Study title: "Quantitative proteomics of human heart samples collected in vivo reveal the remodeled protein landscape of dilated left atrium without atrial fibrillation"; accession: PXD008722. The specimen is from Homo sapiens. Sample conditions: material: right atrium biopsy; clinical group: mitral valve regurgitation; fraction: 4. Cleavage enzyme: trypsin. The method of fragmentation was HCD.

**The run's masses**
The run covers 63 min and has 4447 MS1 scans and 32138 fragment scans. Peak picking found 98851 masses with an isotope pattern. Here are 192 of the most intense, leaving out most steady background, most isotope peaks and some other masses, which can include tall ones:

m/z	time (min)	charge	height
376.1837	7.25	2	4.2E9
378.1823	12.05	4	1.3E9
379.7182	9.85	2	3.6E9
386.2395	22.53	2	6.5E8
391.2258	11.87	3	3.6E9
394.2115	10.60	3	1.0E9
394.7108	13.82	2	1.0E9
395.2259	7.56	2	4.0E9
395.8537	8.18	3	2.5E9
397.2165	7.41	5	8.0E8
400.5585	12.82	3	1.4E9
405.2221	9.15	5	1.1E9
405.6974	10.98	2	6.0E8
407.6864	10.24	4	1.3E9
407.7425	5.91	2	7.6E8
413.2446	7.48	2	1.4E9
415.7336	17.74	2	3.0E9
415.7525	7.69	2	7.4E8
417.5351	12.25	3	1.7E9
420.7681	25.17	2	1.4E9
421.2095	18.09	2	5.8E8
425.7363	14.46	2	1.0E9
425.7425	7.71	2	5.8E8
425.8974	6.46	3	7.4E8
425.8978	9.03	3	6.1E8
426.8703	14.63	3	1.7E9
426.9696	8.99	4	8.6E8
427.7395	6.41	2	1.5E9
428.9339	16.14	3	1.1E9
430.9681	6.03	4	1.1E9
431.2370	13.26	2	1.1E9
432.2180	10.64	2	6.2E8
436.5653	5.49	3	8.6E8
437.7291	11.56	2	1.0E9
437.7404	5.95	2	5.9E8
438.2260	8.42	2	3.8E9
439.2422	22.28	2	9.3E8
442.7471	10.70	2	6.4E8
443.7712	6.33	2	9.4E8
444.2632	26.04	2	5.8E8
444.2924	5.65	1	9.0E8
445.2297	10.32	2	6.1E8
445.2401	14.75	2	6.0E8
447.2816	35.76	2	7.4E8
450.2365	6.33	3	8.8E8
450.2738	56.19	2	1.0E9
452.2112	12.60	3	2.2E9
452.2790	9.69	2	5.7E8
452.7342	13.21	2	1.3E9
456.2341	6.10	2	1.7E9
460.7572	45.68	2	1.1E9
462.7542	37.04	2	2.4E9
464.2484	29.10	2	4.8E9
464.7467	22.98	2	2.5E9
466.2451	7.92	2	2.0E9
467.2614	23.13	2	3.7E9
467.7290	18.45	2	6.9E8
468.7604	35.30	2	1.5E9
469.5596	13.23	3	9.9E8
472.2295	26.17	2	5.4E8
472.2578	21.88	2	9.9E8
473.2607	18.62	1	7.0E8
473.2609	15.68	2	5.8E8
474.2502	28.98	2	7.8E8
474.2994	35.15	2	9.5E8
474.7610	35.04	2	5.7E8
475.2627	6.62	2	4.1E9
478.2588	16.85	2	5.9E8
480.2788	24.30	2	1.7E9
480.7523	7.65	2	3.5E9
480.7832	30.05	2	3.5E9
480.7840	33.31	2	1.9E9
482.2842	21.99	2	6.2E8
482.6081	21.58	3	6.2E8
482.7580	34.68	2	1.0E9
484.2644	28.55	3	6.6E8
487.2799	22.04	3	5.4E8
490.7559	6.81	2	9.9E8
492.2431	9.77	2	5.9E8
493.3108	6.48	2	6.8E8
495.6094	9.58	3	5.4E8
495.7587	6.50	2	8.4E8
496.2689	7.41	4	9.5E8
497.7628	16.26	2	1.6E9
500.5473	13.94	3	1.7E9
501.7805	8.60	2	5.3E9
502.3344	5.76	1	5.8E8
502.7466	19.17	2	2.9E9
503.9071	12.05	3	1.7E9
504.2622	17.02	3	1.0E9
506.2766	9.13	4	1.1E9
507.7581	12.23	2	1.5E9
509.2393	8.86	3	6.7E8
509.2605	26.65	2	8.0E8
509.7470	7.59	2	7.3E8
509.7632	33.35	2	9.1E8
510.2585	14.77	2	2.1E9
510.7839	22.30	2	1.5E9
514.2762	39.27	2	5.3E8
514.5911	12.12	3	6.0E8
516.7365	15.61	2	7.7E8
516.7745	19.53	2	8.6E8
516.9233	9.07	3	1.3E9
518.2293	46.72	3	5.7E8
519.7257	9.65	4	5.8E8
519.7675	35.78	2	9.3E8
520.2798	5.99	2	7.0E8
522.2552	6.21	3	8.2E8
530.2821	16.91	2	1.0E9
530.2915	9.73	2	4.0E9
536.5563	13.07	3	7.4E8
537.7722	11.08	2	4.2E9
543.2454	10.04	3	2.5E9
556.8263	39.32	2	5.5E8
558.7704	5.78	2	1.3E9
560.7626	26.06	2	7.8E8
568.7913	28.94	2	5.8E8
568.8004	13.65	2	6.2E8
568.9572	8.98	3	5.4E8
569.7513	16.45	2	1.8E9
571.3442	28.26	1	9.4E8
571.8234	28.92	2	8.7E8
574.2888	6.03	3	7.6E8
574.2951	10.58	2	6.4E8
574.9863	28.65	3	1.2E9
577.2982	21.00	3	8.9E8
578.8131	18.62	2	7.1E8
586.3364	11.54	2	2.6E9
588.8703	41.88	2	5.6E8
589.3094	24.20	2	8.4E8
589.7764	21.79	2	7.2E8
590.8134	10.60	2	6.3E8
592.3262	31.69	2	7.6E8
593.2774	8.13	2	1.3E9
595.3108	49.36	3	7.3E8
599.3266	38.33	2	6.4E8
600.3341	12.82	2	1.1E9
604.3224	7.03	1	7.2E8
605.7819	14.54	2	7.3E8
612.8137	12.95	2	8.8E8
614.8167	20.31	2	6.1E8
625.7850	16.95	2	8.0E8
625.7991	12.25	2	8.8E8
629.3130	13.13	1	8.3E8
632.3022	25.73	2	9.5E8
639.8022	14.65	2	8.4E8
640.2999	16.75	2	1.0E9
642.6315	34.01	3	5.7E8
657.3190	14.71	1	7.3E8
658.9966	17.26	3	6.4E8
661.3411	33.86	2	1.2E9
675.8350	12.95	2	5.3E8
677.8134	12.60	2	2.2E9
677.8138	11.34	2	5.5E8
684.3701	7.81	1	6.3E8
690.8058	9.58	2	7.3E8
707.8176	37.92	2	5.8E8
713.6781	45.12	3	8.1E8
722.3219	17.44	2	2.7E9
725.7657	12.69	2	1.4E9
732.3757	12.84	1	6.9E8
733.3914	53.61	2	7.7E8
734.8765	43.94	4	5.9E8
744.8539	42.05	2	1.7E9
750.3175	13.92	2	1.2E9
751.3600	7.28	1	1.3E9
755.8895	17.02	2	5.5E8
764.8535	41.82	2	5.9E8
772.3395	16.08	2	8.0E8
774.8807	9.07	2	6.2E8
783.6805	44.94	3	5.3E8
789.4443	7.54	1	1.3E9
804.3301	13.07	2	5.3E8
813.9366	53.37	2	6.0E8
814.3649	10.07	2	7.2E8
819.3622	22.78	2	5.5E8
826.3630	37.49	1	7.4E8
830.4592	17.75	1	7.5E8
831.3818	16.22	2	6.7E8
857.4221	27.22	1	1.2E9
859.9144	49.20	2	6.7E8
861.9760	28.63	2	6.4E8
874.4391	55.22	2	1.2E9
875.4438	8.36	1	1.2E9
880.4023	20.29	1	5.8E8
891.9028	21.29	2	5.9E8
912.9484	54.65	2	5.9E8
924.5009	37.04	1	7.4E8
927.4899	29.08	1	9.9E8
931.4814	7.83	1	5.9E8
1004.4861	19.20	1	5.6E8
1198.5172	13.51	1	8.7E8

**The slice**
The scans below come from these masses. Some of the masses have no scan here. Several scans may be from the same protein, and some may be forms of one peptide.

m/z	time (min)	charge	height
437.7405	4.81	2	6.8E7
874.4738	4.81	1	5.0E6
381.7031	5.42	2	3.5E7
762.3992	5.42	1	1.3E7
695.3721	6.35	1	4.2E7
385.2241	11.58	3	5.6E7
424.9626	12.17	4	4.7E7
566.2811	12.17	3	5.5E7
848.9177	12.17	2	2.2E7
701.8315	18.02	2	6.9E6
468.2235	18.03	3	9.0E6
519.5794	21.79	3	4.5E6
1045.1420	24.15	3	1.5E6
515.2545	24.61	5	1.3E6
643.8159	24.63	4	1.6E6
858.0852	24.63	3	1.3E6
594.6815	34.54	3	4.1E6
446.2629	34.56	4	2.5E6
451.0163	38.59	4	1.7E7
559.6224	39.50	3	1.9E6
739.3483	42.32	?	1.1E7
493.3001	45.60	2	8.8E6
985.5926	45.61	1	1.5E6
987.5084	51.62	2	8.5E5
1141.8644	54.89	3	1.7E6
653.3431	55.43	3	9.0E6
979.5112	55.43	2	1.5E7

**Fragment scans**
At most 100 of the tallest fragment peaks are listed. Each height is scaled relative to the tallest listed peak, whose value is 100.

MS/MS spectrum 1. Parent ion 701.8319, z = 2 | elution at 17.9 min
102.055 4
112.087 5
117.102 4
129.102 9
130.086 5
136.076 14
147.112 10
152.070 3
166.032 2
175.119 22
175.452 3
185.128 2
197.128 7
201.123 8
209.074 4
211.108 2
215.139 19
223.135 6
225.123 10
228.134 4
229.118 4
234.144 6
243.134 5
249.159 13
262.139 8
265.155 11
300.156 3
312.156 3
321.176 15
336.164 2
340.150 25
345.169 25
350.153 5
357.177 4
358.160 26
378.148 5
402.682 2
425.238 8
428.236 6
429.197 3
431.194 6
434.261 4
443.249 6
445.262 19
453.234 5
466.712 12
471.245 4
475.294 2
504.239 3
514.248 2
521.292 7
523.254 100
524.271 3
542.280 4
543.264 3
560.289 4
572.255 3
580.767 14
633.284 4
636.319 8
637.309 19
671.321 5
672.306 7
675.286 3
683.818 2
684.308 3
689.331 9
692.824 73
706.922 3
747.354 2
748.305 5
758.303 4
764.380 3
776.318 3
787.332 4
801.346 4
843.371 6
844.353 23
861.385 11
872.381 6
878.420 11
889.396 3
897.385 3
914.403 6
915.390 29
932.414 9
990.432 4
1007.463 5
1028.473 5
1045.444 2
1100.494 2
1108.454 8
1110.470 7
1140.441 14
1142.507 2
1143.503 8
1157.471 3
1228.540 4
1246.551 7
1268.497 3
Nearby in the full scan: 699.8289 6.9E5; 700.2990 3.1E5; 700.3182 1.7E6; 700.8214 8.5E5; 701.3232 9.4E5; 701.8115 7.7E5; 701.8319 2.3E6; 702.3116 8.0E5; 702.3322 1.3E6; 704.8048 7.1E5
Peptide candidates:
* ELDIAGDEDNRR (99%)
Source protein: SH3 domain-binding glutamic acid-rich protein (SH3BGR, P55822)
Fragment annotation:
102.06,a1
112.09,imm. R-NH3
175.12,y1
185.13,int IA
201.12,int LD-CO
215.14,a2
225.12,b2-H2O
229.12,int LD
243.13,b2
300.16,int DIA
340.15,b3-H2O
357.18,int DIAG
358.16,b3
402.68,y6(2+)
428.24,y3-NH3
431.19,y7(2+)
443.25,a4
445.26,y3
453.23,b4-H2O
466.71,y8(2+)
471.25,b4
514.25,y9-H2O(2+)
523.25,y9(2+)
524.27,b5-H2O
542.28,b5
543.26,y4-NH3
560.29,y4
572.26,y10-NH3(2+)
580.77,y10(2+)
637.31,y11(2+)
671.32,y5-H2O
672.31,y5-NH3
689.33,y5
692.82,parent-H2O(2+)
787.33,y6-NH3
843.37,b8
844.35,y7-NH3
861.39,y7
914.40,y8-H2O
915.39,y8-NH3
932.41,y8
1028.47,y9-NH3
1142.51,y10-H2O
1143.50,y10-NH3
1228.54,b11

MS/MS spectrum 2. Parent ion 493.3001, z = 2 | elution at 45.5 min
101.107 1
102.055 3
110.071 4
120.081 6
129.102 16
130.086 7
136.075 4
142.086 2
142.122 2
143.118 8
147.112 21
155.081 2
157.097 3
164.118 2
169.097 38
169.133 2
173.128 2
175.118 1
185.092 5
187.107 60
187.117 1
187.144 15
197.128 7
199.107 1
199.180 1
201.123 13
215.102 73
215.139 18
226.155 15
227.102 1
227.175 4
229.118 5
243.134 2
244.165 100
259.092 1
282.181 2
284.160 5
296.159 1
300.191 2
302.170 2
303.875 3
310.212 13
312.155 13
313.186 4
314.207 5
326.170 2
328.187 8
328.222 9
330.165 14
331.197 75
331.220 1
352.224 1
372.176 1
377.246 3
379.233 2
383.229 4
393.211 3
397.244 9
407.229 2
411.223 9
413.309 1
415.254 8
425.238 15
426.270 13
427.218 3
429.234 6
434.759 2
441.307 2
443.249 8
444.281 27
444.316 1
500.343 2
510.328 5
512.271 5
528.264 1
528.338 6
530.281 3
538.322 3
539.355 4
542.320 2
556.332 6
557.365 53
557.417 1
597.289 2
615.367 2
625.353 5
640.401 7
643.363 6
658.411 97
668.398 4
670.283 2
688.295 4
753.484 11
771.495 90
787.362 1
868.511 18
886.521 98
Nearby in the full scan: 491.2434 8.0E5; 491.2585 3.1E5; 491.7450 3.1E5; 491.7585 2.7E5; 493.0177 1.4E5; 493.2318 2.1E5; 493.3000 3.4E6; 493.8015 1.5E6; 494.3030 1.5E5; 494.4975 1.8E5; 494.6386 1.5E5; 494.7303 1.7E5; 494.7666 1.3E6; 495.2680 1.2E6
Peptide candidates:
* VDLTLLSPK (99%)
Source protein: Isoform 4 of Microtubule-associated protein 4 (MAP4, P27816-4)
Fragment annotation:
101.11,imm. K
129.10,y1-H2O
130.09,y1-NH3
147.11,y1
157.10,int SP-CO
173.13,int LS-CO
185.09,int SP
187.11,a2
187.14,int LT-CO
197.13,int LT-H2O
199.18,int LL-CO
201.12,int LS
215.10,b2
215.14,int LT
226.16,y2-H2O
227.18,int LL
229.12,int DL
244.17,y2
300.19,a3
310.21,int LTL-H2O
312.16,int DLT-H2O
313.19,y3-H2O
314.21,int LLS
328.19,b3
328.22,int LTL
330.17,int DLT
331.20,y3
377.25,y7-H2O(2+)
411.22,b4-H2O
415.25,int TLLS
426.27,y4-H2O
429.23,b4
434.76,y8-H2O(2+)
441.31,int LTLL
443.25,int DLTL
444.28,y4
539.36,y5-H2O
542.32,b5
557.37,y5
640.40,y6-H2O
658.41,y6
753.48,y7-H2O
771.50,y7
868.51,y8-H2O
886.52,y8

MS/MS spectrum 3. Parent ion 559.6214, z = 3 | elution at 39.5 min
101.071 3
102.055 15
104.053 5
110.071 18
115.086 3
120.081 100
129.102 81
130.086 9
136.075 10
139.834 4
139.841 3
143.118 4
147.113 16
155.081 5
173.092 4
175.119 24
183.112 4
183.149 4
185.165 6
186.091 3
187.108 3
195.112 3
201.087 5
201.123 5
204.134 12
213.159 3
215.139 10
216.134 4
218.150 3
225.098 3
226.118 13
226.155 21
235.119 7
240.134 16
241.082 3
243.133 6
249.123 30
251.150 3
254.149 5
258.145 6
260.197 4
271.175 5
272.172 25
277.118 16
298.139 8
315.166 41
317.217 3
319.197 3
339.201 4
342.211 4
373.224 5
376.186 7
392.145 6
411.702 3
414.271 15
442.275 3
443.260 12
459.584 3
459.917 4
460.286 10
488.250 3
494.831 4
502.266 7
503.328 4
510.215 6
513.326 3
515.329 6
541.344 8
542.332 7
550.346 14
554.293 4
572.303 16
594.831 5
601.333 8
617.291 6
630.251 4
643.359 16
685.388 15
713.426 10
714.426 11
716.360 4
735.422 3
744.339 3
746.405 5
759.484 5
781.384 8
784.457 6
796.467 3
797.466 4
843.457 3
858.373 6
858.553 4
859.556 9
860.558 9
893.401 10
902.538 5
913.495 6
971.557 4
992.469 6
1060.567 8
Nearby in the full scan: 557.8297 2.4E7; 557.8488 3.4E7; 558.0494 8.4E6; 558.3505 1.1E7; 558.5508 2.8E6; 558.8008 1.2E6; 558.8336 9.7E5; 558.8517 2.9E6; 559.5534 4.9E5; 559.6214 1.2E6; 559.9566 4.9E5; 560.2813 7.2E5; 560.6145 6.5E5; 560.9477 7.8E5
Peptide candidates:
* FEDPKFEVIEKPQA (99%)
Source protein: ATP synthase peripheral stalk subunit F6, mitochondrial (ATP5PF, P18859)
Fragment annotation:
101.07,imm. Q
102.06,imm. E
120.08,imm. F
201.09,y2-NH3
249.12,a2
277.12,b2
298.14,y3-NH3
315.17,y3
373.22,int PKF
376.19,int FEV
392.15,b3
443.26,y4
488.25,int DPKF
502.27,int PKFE
554.29,y5-H2O
572.30,y5
594.83,y10(2+)
601.33,int PKFEV
617.29,b5
643.36,y11(2+)
685.39,y6
784.46,y7
893.40,b7
913.50,y8
992.47,b8
1060.57,y9

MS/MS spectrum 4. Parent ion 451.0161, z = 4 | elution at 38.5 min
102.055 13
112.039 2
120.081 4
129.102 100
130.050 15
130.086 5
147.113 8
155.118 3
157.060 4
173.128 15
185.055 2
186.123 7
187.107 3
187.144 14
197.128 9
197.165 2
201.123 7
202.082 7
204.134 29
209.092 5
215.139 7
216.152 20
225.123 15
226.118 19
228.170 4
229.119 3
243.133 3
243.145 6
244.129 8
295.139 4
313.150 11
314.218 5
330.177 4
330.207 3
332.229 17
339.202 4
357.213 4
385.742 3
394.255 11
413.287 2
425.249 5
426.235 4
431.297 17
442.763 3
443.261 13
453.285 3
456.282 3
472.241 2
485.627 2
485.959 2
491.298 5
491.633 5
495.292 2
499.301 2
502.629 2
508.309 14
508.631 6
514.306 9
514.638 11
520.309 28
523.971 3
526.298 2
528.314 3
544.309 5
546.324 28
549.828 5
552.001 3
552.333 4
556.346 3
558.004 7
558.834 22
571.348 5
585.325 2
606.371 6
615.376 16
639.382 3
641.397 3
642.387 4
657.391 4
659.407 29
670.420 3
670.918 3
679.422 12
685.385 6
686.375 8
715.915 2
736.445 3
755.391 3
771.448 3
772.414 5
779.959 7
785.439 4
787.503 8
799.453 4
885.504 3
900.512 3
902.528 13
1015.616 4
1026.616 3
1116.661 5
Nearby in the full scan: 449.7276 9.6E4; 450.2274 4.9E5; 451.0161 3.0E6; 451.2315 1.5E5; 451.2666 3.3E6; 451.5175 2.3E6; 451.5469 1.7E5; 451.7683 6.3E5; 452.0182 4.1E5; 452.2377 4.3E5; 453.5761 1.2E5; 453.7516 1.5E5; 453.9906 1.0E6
Peptide candidates:
* SLSVIAS[Formyl]AKEKTLGLAGK (20%)
* [Formyl]-SLSVIASAKEKTLGLAGK (15%)
Localization is not certain.
Source protein: Metabotropic glycine receptor (GPR158, Q5T848), if the peptide is right
Fragment annotation, assuming the first:
102.06,imm. E
129.10,y1-H2O
130.09,y1-NH3
147.11,y1
173.13,a2
186.12,y2-H2O
187.11,y2-NH3
201.12,b2
204.13,y2
330.21,y7(2+)
385.74,y8-NH3(2+)
394.26,y8(2+)
514.31,y10-NH3(2+)
549.83,y11-NH3(2+)
571.35,b6
641.40,y7-H2O
642.39,y7-NH3
659.41,y7
686.38,b7
787.50,y8
799.45,b16(2+)
885.50,b9

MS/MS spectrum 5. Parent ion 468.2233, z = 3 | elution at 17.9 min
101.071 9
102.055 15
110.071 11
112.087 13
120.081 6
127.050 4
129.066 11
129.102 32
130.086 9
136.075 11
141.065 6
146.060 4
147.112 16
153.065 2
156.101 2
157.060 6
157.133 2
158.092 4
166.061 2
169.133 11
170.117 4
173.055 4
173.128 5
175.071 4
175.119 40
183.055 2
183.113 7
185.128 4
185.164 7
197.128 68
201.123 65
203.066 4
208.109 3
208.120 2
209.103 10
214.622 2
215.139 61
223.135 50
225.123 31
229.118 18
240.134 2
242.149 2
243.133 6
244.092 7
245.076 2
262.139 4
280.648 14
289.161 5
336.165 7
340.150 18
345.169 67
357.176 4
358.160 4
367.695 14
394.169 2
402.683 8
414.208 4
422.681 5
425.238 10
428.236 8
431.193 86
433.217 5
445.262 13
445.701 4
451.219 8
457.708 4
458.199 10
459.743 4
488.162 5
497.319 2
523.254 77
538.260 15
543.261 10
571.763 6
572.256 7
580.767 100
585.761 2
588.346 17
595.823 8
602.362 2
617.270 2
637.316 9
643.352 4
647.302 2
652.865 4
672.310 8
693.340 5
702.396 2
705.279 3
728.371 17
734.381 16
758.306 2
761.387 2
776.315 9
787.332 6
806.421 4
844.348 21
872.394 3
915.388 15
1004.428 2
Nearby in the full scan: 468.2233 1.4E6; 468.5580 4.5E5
The same neutral mass as scan 1, in a different charge state and at about the same time. Recurring here: scan 1's b2, b3, y1, y3, y6(2+), y7(2+), y9(2+) and y10(2+).
Peptide candidates:
* ELDIAGDEDNRR (99%)
Source protein: SH3 domain-binding glutamic acid-rich protein (SH3BGR, P55822)
Fragment annotation:
101.07,int AG-CO
102.06,a1
112.09,imm. R-NH3
129.07,int AG
157.13,int IA-CO
158.09,y1-NH3
173.06,int GD
175.12,y1
185.13,int IA
201.12,int LD-CO
214.62,y3-NH3(2+)
215.14,a2
223.14,y3(2+)
225.12,b2-H2O
229.12,int LD
242.15,int IAG
243.13,b2
244.09,int AGD
245.08,int DE
280.65,y4(2+)
336.17,y5-H2O(2+)
340.15,b3-H2O
345.17,y5(2+)
357.18,int DIAG
358.16,b3
394.17,y6-NH3(2+)
402.68,y6(2+)
422.68,y7-NH3(2+)
428.24,y3-NH3
431.19,y7(2+)
445.26,y3
457.71,y8-H2O(2+)
458.20,y8-NH3(2+)
523.25,y9(2+)
543.26,y4-NH3
571.76,y10-H2O(2+)
572.26,y10-NH3(2+)
580.77,y10(2+)
672.31,y5-NH3
787.33,y6-NH3
844.35,y7-NH3
915.39,y8-NH3

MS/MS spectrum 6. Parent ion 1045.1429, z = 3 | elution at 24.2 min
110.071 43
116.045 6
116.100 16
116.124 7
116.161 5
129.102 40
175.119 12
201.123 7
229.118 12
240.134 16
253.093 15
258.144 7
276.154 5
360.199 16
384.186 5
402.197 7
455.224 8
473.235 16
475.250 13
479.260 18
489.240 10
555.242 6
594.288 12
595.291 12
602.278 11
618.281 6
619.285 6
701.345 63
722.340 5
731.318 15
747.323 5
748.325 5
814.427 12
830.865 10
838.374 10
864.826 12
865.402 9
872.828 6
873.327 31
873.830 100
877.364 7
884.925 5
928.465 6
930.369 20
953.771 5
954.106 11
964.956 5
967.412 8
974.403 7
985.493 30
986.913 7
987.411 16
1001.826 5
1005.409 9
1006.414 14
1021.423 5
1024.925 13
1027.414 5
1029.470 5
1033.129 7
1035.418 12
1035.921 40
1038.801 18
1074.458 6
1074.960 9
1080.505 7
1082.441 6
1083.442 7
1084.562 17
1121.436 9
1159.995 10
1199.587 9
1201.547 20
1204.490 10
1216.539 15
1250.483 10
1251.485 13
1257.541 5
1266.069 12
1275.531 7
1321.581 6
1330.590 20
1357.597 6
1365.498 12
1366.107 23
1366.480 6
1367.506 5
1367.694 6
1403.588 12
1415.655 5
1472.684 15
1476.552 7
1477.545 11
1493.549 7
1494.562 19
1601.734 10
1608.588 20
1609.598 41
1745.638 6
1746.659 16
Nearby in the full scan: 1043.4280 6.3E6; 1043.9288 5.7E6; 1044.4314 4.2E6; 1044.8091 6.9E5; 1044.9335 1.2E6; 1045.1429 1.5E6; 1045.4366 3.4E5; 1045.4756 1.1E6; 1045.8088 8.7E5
Peptide candidates:
* GSEKAEEGGETEAQKEGSEDVGNLPEAQEK selected as M+1 (99%)
Source protein: SH3 domain-binding glutamic acid-rich protein (SH3BGR, P55822)
Fragment annotation:
129.10,y1-H2O
258.14,y2-H2O
276.15,y2
384.19,b4-H2O
402.20,b4
455.22,b5-H2O
473.24,b5
475.25,y4
555.24,int PEAQE
602.28,b6
701.35,y6
731.32,b7
814.43,y7
830.87,b16(2+)
928.47,y8
953.77,y27(3+)
954.11,y27(3+) 13C
964.96,y18(2+)
967.41,b19(2+)
974.40,b10
985.49,y9
1024.93,b20(2+)
1038.80,parent-H2O(3+)
1074.46,b21(2+)
1074.96,b21(2+) 13C
1084.56,y10
1160.00,b23(2+)
1199.59,y11
1201.55,y23(2+)
1204.49,b12
1216.54,b24(2+)
1266.07,y24(2+)
1275.53,b13
1321.58,y25-H2O(2+)
1330.59,y25(2+)
1357.60,y26-NH3(2+)
1366.11,y26(2+)
1403.59,b14
1415.66,y13
1472.68,y14
1601.73,y15

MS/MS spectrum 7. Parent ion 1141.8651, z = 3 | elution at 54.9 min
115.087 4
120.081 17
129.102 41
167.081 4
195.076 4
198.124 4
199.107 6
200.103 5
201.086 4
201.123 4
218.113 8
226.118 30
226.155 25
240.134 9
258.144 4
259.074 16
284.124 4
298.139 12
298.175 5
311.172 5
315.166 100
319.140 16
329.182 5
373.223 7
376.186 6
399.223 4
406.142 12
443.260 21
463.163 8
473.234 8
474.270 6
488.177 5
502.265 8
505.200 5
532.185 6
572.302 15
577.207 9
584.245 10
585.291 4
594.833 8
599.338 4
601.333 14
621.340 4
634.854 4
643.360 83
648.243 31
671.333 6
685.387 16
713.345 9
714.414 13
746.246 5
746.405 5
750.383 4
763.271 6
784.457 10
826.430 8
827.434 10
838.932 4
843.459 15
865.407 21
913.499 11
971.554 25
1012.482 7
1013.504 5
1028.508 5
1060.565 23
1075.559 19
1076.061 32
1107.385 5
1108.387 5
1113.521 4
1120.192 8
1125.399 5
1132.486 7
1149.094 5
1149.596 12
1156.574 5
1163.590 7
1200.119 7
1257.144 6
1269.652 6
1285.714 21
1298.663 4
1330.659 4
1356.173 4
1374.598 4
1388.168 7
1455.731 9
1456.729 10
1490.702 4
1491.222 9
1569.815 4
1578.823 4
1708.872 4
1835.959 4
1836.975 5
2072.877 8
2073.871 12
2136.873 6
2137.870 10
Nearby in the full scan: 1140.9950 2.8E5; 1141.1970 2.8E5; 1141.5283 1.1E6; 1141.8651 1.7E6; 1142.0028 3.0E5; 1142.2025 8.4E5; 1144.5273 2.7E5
Against scan 3, this peptide measures about 1746.73 Da heavier. Recurring here: scan 3's y4, y5, y6, y7, y8, y9, y10(2+) and y11(2+).
Peptide candidates:
* QM[Oxidation]FGNADMN[Deamidated]TFPTFKFEDPKFEVIEKPQA (99%)
Source protein: ATP synthase peripheral stalk subunit F6, mitochondrial (ATP5PF, P18859)
Fragment annotation:
120.08,imm. F
198.12,int PQ-CO
199.11,int PT
200.10,y2-H2O
201.09,y2-NH3
218.11,y2
226.12,int PQ
226.16,int PK
240.13,int EK-H2O
258.14,int EK
259.07,b2-NH3
298.14,y3-NH3
315.17,y3
319.14,int FGN
373.22,int PKF
376.19,int FEV
406.14,b3-NH3
443.26,y4
463.16,b4-NH3
474.27,int PTFK
502.27,int PKFE
572.30,y5
577.21,b5-NH3
594.83,y10(2+)
601.33,int PKFEV
621.34,int PTFKF
643.36,y11(2+)
648.24,b6-NH3
685.39,y6
714.41,int PKFEVI
750.38,int PTFKFE
763.27,b7-NH3
784.46,y7
838.93,y14(2+)
913.50,y8
1060.57,y9
1075.56,y18(2+)
1076.06,y18(2+) 13C
1149.09,y19(2+)
1149.60,y19(2+) 13C
1285.71,y11

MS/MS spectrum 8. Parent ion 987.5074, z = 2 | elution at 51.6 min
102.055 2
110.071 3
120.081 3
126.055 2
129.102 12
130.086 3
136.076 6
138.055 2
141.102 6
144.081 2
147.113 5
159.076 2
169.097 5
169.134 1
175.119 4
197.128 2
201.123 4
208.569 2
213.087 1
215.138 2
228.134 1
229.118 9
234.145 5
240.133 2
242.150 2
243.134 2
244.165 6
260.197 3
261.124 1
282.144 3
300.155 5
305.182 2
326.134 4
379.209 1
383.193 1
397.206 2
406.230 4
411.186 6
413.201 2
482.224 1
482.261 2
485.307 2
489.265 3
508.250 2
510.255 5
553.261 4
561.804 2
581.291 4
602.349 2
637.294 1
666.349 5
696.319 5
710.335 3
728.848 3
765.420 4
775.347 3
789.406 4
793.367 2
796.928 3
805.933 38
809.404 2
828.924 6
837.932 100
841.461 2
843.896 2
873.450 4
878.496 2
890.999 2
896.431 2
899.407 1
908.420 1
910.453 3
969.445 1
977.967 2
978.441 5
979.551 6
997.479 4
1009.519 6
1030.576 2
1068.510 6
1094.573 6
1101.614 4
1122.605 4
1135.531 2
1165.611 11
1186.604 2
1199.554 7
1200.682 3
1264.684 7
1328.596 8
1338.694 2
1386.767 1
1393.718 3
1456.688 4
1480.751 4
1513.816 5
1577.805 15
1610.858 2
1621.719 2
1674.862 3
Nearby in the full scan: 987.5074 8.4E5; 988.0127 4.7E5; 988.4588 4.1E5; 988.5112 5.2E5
Peptide candidates:
* VEAPPSEVADTLVIM[Oxidation]TASK (99%)
Source protein: Isoform 4 of Microtubule-associated protein 4 (MAP4, P27816-4)
Fragment annotation:
102.06,imm. E
129.10,y1-H2O
130.09,y1-NH3
141.10,int AP-CO
147.11,y1
159.08,int AS
169.10,int AP
197.13,int TL-H2O
201.12,a2
215.14,int TL
229.12,b2
234.15,y2
261.12,int IM[Oxidation]
282.14,b3-H2O
300.16,b3
305.18,y3
397.21,b4
406.23,y4
411.19,int PPSE
413.20,int PSEV
489.27,y5-CH4SO
510.26,int PPSEV
553.26,y5
581.29,b6
602.35,y6-CH4SO
666.35,y6
710.34,b7
765.42,y7
789.41,y15(2+)
805.93,y16-CH4SO(2+)
809.40,b8
828.92,y16-H2O(2+)
837.93,y16(2+)
873.45,y17(2+)
878.50,y8
979.55,y9
1030.58,y10-CH4SO
1094.57,y10
1101.61,y11-CH4SO
1165.61,y11
1200.68,y12-CH4SO
1264.68,y12
1393.72,y13
1480.75,y14
1513.82,y15-CH4SO
1577.81,y15
1610.86,y16-CH4SO
1674.86,y16

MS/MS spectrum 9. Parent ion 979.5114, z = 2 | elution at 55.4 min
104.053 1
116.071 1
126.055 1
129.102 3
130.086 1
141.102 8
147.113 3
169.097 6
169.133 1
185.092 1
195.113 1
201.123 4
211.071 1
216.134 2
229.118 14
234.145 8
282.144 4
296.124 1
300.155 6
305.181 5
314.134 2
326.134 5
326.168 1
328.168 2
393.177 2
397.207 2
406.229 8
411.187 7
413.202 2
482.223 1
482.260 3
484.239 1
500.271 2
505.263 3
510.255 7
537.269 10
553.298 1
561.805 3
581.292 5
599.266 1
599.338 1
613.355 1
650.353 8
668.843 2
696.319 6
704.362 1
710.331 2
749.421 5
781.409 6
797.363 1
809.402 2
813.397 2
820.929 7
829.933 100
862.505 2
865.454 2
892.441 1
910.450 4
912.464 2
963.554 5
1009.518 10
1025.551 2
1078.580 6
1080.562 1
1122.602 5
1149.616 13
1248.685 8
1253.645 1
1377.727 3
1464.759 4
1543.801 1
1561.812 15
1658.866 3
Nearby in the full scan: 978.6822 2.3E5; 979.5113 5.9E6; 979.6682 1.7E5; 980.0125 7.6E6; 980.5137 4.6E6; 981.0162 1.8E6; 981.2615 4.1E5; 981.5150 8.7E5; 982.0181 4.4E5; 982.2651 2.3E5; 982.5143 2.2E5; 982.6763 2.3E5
Relative to scan 8, the neutral mass is about 15.99 Da lighter. Shared peaks include scan 8's b4, b6, b7, b8, y1, y2, y3 and y4. Shifted by that mass: that scan's y5 to 537.27, y6 to 650.35, y7 to 749.42, y8 to 862.51, y9 to 963.55.
Peptide candidates:
* VEAPPSEVADTLVIMTASK (99%)
Source protein: Isoform 4 of Microtubule-associated protein 4 (MAP4, P27816-4)
Fragment annotation:
104.05,imm. M
129.10,y1-H2O
130.09,y1-NH3
141.10,int AP-CO
147.11,y1
169.10,int AP
185.09,int PS
195.11,int PP
201.12,a2
216.13,y2-H2O
229.12,b2
234.15,y2
282.14,b3-H2O
296.12,int PSE-H2O
300.16,b3
305.18,y3
314.13,int PSE
397.21,b4
406.23,y4
411.19,int PPSE
413.20,int PSEV
484.24,int PSEVA
510.26,int PPSEV
537.27,y5
553.30,a6
581.29,b6
599.27,int PSEVAD
650.35,y6
710.33,b7
749.42,y7
781.41,y15(2+)
809.40,b8
820.93,y16-H2O(2+)
829.93,y16(2+)
862.51,y8
865.45,y17(2+)
963.55,y9
1078.58,y10
1149.62,y11
1248.69,y12
1377.73,y13
1464.76,y14
1543.80,y15-H2O
1561.81,y15
1658.87,y16

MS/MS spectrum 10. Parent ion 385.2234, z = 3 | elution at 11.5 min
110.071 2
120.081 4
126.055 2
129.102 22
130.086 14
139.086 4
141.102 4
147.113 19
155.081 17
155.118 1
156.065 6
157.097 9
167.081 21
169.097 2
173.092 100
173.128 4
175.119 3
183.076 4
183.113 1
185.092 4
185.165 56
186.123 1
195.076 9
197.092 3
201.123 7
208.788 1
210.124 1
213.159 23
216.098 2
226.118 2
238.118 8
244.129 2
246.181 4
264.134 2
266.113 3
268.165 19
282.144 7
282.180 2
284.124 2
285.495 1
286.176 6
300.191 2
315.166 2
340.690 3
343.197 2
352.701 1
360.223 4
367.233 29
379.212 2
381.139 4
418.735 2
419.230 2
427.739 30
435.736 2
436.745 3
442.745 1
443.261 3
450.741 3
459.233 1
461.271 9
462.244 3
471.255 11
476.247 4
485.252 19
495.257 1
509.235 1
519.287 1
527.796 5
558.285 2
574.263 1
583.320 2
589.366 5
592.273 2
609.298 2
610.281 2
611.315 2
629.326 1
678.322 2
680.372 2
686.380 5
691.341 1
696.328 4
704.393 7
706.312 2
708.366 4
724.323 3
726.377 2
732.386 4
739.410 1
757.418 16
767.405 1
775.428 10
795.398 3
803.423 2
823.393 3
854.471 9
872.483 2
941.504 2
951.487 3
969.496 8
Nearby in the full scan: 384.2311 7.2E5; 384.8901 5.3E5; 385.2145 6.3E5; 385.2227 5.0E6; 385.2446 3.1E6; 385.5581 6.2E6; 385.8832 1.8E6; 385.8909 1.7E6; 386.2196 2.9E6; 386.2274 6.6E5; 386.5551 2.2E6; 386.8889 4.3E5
Peptide candidates: not identified

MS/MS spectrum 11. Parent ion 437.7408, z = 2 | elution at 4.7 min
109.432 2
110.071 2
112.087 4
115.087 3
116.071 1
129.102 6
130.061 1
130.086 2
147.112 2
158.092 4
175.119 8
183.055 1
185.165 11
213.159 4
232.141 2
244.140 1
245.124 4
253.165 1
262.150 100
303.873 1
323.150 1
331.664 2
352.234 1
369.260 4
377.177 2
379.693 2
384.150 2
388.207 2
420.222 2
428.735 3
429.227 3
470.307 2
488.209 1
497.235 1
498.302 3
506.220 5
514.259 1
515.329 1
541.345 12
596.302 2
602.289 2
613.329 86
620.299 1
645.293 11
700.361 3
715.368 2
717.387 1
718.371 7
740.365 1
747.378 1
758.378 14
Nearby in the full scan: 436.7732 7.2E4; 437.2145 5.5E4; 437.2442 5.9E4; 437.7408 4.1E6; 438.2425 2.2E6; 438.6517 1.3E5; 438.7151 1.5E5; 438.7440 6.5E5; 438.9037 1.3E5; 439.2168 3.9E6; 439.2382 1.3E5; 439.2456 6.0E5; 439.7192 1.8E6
Peptide candidates:
* VLREDSR (99%)
Source protein: Complement C4-A (C4A, P0C0L4) (or a close relative)
Fragment annotation:
112.09,imm. R-NH3
158.09,y1-NH3
175.12,y1
185.17,a2
213.16,b2
244.14,y2-H2O
245.12,y2-NH3
262.15,y2
323.15,y5-NH3(2+)
331.66,y5(2+)
352.23,b3-NH3
369.26,b3
377.18,y3
379.69,y6-NH3(2+)
388.21,y6(2+)
428.74,parent-H2O(2+)
429.23,parent-NH3(2+)
470.31,a4
488.21,y4-H2O
498.30,b4
506.22,y4
514.26,int LRED
596.30,b5-NH3
613.33,b5
645.29,y5-NH3
700.36,b6
758.38,y6-NH3

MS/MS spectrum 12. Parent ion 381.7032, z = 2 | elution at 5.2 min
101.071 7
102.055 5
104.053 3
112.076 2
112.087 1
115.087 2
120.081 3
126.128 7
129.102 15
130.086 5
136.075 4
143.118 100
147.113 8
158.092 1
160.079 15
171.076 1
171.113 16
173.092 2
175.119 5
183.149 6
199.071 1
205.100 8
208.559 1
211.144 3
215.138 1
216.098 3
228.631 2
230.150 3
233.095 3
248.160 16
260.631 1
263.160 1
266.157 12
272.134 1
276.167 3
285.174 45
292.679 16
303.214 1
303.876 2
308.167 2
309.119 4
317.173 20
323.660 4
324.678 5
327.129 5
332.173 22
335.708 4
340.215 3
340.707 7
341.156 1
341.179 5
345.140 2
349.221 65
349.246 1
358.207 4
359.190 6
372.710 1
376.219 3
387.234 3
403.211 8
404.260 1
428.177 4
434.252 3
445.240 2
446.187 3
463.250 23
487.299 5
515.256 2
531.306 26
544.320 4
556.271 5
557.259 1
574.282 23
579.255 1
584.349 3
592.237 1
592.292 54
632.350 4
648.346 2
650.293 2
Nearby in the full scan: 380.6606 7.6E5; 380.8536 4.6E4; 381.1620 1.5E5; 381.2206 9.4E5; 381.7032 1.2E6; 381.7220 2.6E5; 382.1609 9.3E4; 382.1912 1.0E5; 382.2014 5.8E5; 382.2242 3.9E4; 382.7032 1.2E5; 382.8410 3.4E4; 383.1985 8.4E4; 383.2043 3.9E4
Peptide candidates:
* GLESQTK (99%)
Source protein: Complement C4-A (C4A, P0C0L4) (or a close relative)
Fragment annotation:
101.07,imm. Q
102.06,imm. E
129.10,y1-H2O
130.09,y1-NH3
143.12,a2
147.11,y1
171.11,b2
230.15,y2-H2O
248.16,y2
327.13,int ESQ-H2O
345.14,int ESQ
358.21,y3-H2O
359.19,y3-NH3
376.22,y3
445.24,y4-H2O
446.19,int ESQT
463.25,y4
574.28,y5-H2O
592.29,y5

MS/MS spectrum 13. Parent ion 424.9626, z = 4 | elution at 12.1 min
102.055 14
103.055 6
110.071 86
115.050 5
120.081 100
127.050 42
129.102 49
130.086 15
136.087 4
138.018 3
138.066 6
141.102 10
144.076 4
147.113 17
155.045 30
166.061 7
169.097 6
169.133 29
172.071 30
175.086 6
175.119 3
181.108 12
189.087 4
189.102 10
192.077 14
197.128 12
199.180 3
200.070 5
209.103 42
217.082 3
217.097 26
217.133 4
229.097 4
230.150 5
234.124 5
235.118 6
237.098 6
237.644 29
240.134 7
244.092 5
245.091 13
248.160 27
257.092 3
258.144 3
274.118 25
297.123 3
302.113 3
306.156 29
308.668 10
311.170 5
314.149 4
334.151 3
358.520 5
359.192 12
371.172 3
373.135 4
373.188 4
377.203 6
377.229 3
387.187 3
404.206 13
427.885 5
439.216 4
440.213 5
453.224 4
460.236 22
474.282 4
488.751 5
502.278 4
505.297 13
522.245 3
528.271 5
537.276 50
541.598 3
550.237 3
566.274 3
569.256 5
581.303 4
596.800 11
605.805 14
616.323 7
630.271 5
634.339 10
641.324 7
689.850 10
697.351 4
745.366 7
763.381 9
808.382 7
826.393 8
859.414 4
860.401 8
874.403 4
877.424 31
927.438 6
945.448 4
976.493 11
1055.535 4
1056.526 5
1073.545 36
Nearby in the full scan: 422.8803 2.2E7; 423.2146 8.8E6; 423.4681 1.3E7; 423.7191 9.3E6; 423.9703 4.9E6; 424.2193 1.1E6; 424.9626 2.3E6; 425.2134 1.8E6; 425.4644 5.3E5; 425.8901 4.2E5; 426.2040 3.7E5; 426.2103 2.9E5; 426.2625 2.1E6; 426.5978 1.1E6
Peptide candidates:
* GNFPAHPVNEEKETK (99%)
Source protein: Isoform 4 of Microtubule-associated protein 4 (MAP4, P27816-4)
Fragment annotation:
102.06,imm. E
110.07,imm. H
120.08,imm. F
129.10,y1-H2O
130.09,y1-NH3
141.10,int PA-CO
144.08,a2
147.11,y1
155.05,b2-NH3
169.10,int PA
169.13,int PV-CO
172.07,b2
181.11,int AH-CO
189.10,y3(2+)
197.13,int PV
209.10,int AH
230.15,y2-H2O
235.12,int HP
240.13,int EK-H2O
244.09,int NE
248.16,y2
258.14,int EK
302.11,b3-NH3
306.16,int PAH
308.67,y5-H2O(2+)
311.17,int PVN
358.52,y9(3+)
359.19,y3-H2O
373.14,int NEE
373.19,y6-H2O(2+)
377.20,y3
387.19,int EEK
404.21,y10(3+)
427.89,y11(3+)
439.22,y7(2+)
440.21,int PVNE
453.22,int FPAH
460.24,y12(3+)
488.75,y8(2+)
502.28,int PAHPV
505.30,y4
528.27,y9-H2O(2+)
537.28,y9(2+)
569.26,int PVNEE
596.80,y10-H2O(2+)
605.81,y10(2+)
616.32,y5-H2O
634.34,y5
641.32,y11(2+)
689.85,y12(2+)
697.35,int PVNEEK
745.37,y6-H2O
763.38,y6
859.41,y7-H2O
860.40,y7-NH3
877.42,y7
976.49,y8
1055.54,y9-H2O
1056.53,y9-NH3
1073.55,y9

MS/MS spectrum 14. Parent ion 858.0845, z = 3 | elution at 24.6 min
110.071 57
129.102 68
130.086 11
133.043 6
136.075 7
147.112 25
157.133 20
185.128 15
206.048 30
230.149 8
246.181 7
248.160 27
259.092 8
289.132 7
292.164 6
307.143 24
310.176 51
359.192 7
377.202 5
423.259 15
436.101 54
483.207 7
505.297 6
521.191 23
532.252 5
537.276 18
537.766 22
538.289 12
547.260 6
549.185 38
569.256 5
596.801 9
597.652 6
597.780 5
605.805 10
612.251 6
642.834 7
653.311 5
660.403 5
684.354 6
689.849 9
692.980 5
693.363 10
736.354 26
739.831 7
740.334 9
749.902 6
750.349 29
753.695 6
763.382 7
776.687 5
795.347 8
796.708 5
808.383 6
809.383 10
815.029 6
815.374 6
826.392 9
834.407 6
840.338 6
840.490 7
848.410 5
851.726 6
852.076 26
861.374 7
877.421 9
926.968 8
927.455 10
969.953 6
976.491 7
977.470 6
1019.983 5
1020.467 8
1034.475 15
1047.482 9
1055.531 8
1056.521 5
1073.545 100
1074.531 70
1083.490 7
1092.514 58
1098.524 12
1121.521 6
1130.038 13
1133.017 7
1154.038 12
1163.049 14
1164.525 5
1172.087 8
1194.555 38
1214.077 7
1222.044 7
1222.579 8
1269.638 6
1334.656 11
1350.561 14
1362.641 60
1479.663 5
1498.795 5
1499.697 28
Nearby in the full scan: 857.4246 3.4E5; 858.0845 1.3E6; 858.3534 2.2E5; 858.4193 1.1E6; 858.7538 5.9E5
Against scan 13, this peptide measures about 875.41 Da heavier. Recurring here: that scan's y4, y6, y7, y8, y9, y9(2+), y10(2+) and y12(2+). Moved by the same mass: that scan's b2 to 1047.48 (b10 here).
Peptide candidates:
* ALEGYADRGNFPAHPVNEEKETK (99%)
Source protein: Isoform 4 of Microtubule-associated protein 4 (MAP4, P27816-4)
Fragment annotation:
110.07,imm. H
129.10,y1-H2O
130.09,y1-NH3
136.08,imm. Y
147.11,y1
157.13,a2
185.13,b2
230.15,y2-H2O
248.16,y2
259.09,int EE
359.19,y3-H2O
377.20,y3
505.30,y4
537.28,y9(2+)
569.26,int PVNEE
596.80,y10-H2O(2+)
597.78,b11(2+)
605.81,y10(2+)
689.85,y12(2+)
750.35,b14(2+)
753.70,y20(3+)
763.38,y6
796.71,y21(3+)
834.41,y22(3+)
848.41,b16(2+)
852.08,parent-H2O(3+)
877.42,y7
926.97,y16(2+)
969.95,b18(2+)
976.49,y8
1034.48,b19(2+)
1047.48,b10
1055.53,y9-H2O
1056.52,y9-NH3
1073.55,y9
1092.51,y19-H2O(2+)
1098.52,b20(2+)
1121.52,y20-NH3(2+)
1130.04,y20(2+)
1154.04,b21-H2O(2+)
1163.05,b21(2+)
1194.56,b11
1362.64,b13
1499.70,b14

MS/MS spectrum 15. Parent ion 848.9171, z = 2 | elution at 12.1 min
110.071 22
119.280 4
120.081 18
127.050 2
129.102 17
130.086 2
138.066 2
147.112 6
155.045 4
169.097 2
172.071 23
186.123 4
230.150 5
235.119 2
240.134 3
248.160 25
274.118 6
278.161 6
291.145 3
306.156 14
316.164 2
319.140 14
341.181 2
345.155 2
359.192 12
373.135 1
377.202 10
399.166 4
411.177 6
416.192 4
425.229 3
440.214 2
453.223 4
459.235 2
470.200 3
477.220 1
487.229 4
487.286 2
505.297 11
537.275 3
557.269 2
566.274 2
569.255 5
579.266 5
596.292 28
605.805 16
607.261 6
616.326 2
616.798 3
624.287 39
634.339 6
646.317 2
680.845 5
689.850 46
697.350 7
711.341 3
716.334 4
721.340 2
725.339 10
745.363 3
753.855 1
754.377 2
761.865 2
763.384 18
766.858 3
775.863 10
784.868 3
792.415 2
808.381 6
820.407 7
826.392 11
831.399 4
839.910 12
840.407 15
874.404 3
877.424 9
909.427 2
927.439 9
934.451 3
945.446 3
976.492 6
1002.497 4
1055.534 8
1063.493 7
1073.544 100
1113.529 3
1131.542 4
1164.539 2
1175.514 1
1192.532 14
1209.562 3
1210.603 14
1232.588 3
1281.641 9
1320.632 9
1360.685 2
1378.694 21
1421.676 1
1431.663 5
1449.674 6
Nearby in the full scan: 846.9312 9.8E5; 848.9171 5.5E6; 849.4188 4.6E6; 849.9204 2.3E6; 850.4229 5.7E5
The same neutral mass as scan 13, in a different charge state and at about the same time. Shared peaks include that scan's y5, y6, y7, y8, y9, y9(2+), y10(2+) and y12(2+).
Peptide candidates:
* GNFPAHPVNEEKETK (99%)
Source protein: Isoform 4 of Microtubule-associated protein 4 (MAP4, P27816-4)
Fragment annotation:
110.07,imm. H
120.08,imm. F
129.10,y1-H2O
130.09,y1-NH3
147.11,y1
155.05,b2-NH3
169.10,int PA
172.07,b2
230.15,y2-H2O
235.12,int HP
248.16,y2
291.15,a3
306.16,int PAH
316.16,int FPA
319.14,b3
359.19,y3-H2O
373.14,int NEE
377.20,y3
399.17,b4-NH3
416.19,b4
440.21,int PVNE
453.22,int FPAH
459.24,a5
470.20,b5-NH3
487.23,b5
487.29,y4-H2O
505.30,y4
537.28,y9(2+)
569.26,int PVNEE
596.29,a6
605.81,y10(2+)
607.26,b6-NH3
616.33,y5-H2O
624.29,b6
634.34,y5
680.85,y12-H2O(2+)
689.85,y12(2+)
697.35,int PVNEEK
716.33,b13-H2O(2+)
721.34,b7
725.34,b13(2+)
754.38,y13-H2O(2+)
763.38,y6
766.86,b14-H2O(2+)
775.86,b14(2+)
792.42,a8
820.41,b8
839.91,parent-H2O(2+)
840.41,parent-NH3(2+)
877.42,y7
934.45,b9
976.49,y8
1055.53,y9-H2O
1063.49,b10
1073.54,y9
1164.54,a11
1175.51,b11-NH3
1192.53,b11
1210.60,y10
1281.64,y11
1320.63,b12
1360.69,y12-H2O
1378.69,y12
1421.68,a13
1431.66,b13-H2O
1449.67,b13

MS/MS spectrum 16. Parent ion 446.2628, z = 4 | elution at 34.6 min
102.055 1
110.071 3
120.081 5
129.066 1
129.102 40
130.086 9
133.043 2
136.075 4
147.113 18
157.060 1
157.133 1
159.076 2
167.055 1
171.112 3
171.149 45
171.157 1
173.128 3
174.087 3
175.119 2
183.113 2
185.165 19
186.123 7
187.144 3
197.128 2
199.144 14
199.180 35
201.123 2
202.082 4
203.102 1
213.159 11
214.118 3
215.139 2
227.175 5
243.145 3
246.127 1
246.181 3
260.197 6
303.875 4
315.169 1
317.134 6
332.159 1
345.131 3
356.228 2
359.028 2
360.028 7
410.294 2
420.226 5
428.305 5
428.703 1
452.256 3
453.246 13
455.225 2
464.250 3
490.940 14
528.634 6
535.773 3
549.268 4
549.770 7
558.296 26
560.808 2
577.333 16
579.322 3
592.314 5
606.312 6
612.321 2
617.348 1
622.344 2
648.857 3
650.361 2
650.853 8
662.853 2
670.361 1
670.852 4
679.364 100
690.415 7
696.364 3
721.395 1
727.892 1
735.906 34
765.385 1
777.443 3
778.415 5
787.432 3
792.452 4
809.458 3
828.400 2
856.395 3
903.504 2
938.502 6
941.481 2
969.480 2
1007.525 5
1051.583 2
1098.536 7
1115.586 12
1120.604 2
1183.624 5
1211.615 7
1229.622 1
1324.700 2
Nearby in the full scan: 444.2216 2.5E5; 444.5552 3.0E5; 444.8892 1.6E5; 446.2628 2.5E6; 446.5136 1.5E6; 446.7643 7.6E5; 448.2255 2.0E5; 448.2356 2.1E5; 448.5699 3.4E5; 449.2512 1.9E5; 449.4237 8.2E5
Peptide candidates:
* VVLIGGKPDRVVEC[Carbamidomethyl]IK (99%)
Source protein: Heterogeneous nuclear ribonucleoprotein K (HNRNPK, P61978)
Fragment annotation:
102.06,imm. E
129.10,y1-H2O
130.09,y1-NH3
133.04,imm. C(cam)
147.11,y1
171.11,int IG
171.15,a2
185.17,int VL-CO
186.12,int GK
199.14,b2
199.18,int LI-CO
213.16,int VL
227.18,int LI
243.15,int GGK
260.20,y2
356.23,int IGGK
420.23,y3
452.26,y7(2+)
453.25,y12(3+)
490.94,y13(3+)
528.63,y14(3+)
549.27,y4
558.30,y9(2+)
622.34,y10(2+)
650.85,y11(2+)
670.36,y12-H2O(2+)
670.85,y12-NH3(2+)
679.36,y12(2+)
696.36,int PDRVVE
735.91,y13(2+)
792.45,y14(2+)
809.46,b15-H2O(2+)
903.50,y7
1115.59,y9

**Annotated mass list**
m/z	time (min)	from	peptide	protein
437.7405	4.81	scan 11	VLREDSR	C4A (or a close relative)
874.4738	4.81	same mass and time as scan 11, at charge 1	VLREDSR	C4A (or a close relative)
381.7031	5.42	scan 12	GLESQTK	C4A (or a close relative)
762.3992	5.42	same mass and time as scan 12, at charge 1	GLESQTK	C4A (or a close relative)
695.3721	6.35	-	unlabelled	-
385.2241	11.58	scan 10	unlabelled	-
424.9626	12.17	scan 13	GNFPAHPVNEEKETK	MAP4
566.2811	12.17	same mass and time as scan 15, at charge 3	GNFPAHPVNEEKETK	MAP4
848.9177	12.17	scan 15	GNFPAHPVNEEKETK	MAP4
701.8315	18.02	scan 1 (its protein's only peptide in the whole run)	ELDIAGDEDNRR	SH3BGR (rests on one peptide)
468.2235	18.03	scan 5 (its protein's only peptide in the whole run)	ELDIAGDEDNRR	SH3BGR (rests on one peptide)
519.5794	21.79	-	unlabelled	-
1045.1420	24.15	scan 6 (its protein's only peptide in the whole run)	GSEKAEEGGETEAQKEGSEDVGNLPEAQEK selected as M+1	SH3BGR (rests on one peptide)
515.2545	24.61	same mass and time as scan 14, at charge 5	ALEGYADRGNFPAHPVNEEKETK	MAP4
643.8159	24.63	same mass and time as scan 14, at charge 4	ALEGYADRGNFPAHPVNEEKETK	MAP4
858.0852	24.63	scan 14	ALEGYADRGNFPAHPVNEEKETK	MAP4
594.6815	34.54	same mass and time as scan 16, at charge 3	VVLIGGKPDRVVEC[Carbamidomethyl]IK	HNRNPK
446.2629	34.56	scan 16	VVLIGGKPDRVVEC[Carbamidomethyl]IK	HNRNPK
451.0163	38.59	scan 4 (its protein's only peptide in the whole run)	SLSVIAS[Formyl]AKEKTLGLAGK (only a guess)	GPR158, if the peptide is right (rests on one peptide)
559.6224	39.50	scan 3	FEDPKFEVIEKPQA	ATP5PF
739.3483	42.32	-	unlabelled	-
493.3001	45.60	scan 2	VDLTLLSPK	MAP4
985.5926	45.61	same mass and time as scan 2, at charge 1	VDLTLLSPK	MAP4
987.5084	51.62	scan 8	VEAPPSEVADTLVIM[Oxidation]TASK	MAP4
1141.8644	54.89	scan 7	QM[Oxidation]FGNADMN[Deamidated]TFPTFKFEDPKFEVIEKPQA	ATP5PF
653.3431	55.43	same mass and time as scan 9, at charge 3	VEAPPSEVADTLVIMTASK	MAP4
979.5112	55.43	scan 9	VEAPPSEVADTLVIMTASK	MAP4

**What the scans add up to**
- Scans 1, 5 and 6: 2 peptides of SH3 domain-binding glutamic acid-rich protein (SH3BGR, P55822). These scans cover residues 99-110 and 168-197 of its 239 residues.
- Scans 2, 8, 9, 13, 14 and 15: 4 peptides of Isoform 4 of Microtubule-associated protein 4 (MAP4, P27816-4). These scans cover residues 199-221, 263-271 and 308-326 of its 872 residues.
- Scans 3 and 7: 2 peptides of ATP synthase peripheral stalk subunit F6, mitochondrial (ATP5PF, P18859). These scans cover residues 80-108 of its 108 residues.
- Scans 11 and 12: 2 peptides of Complement C4-A (C4A, P0C0L4). These scans cover residues 298-304 and 1631-1637 of its 1744 residues. Each could also come from a close relative.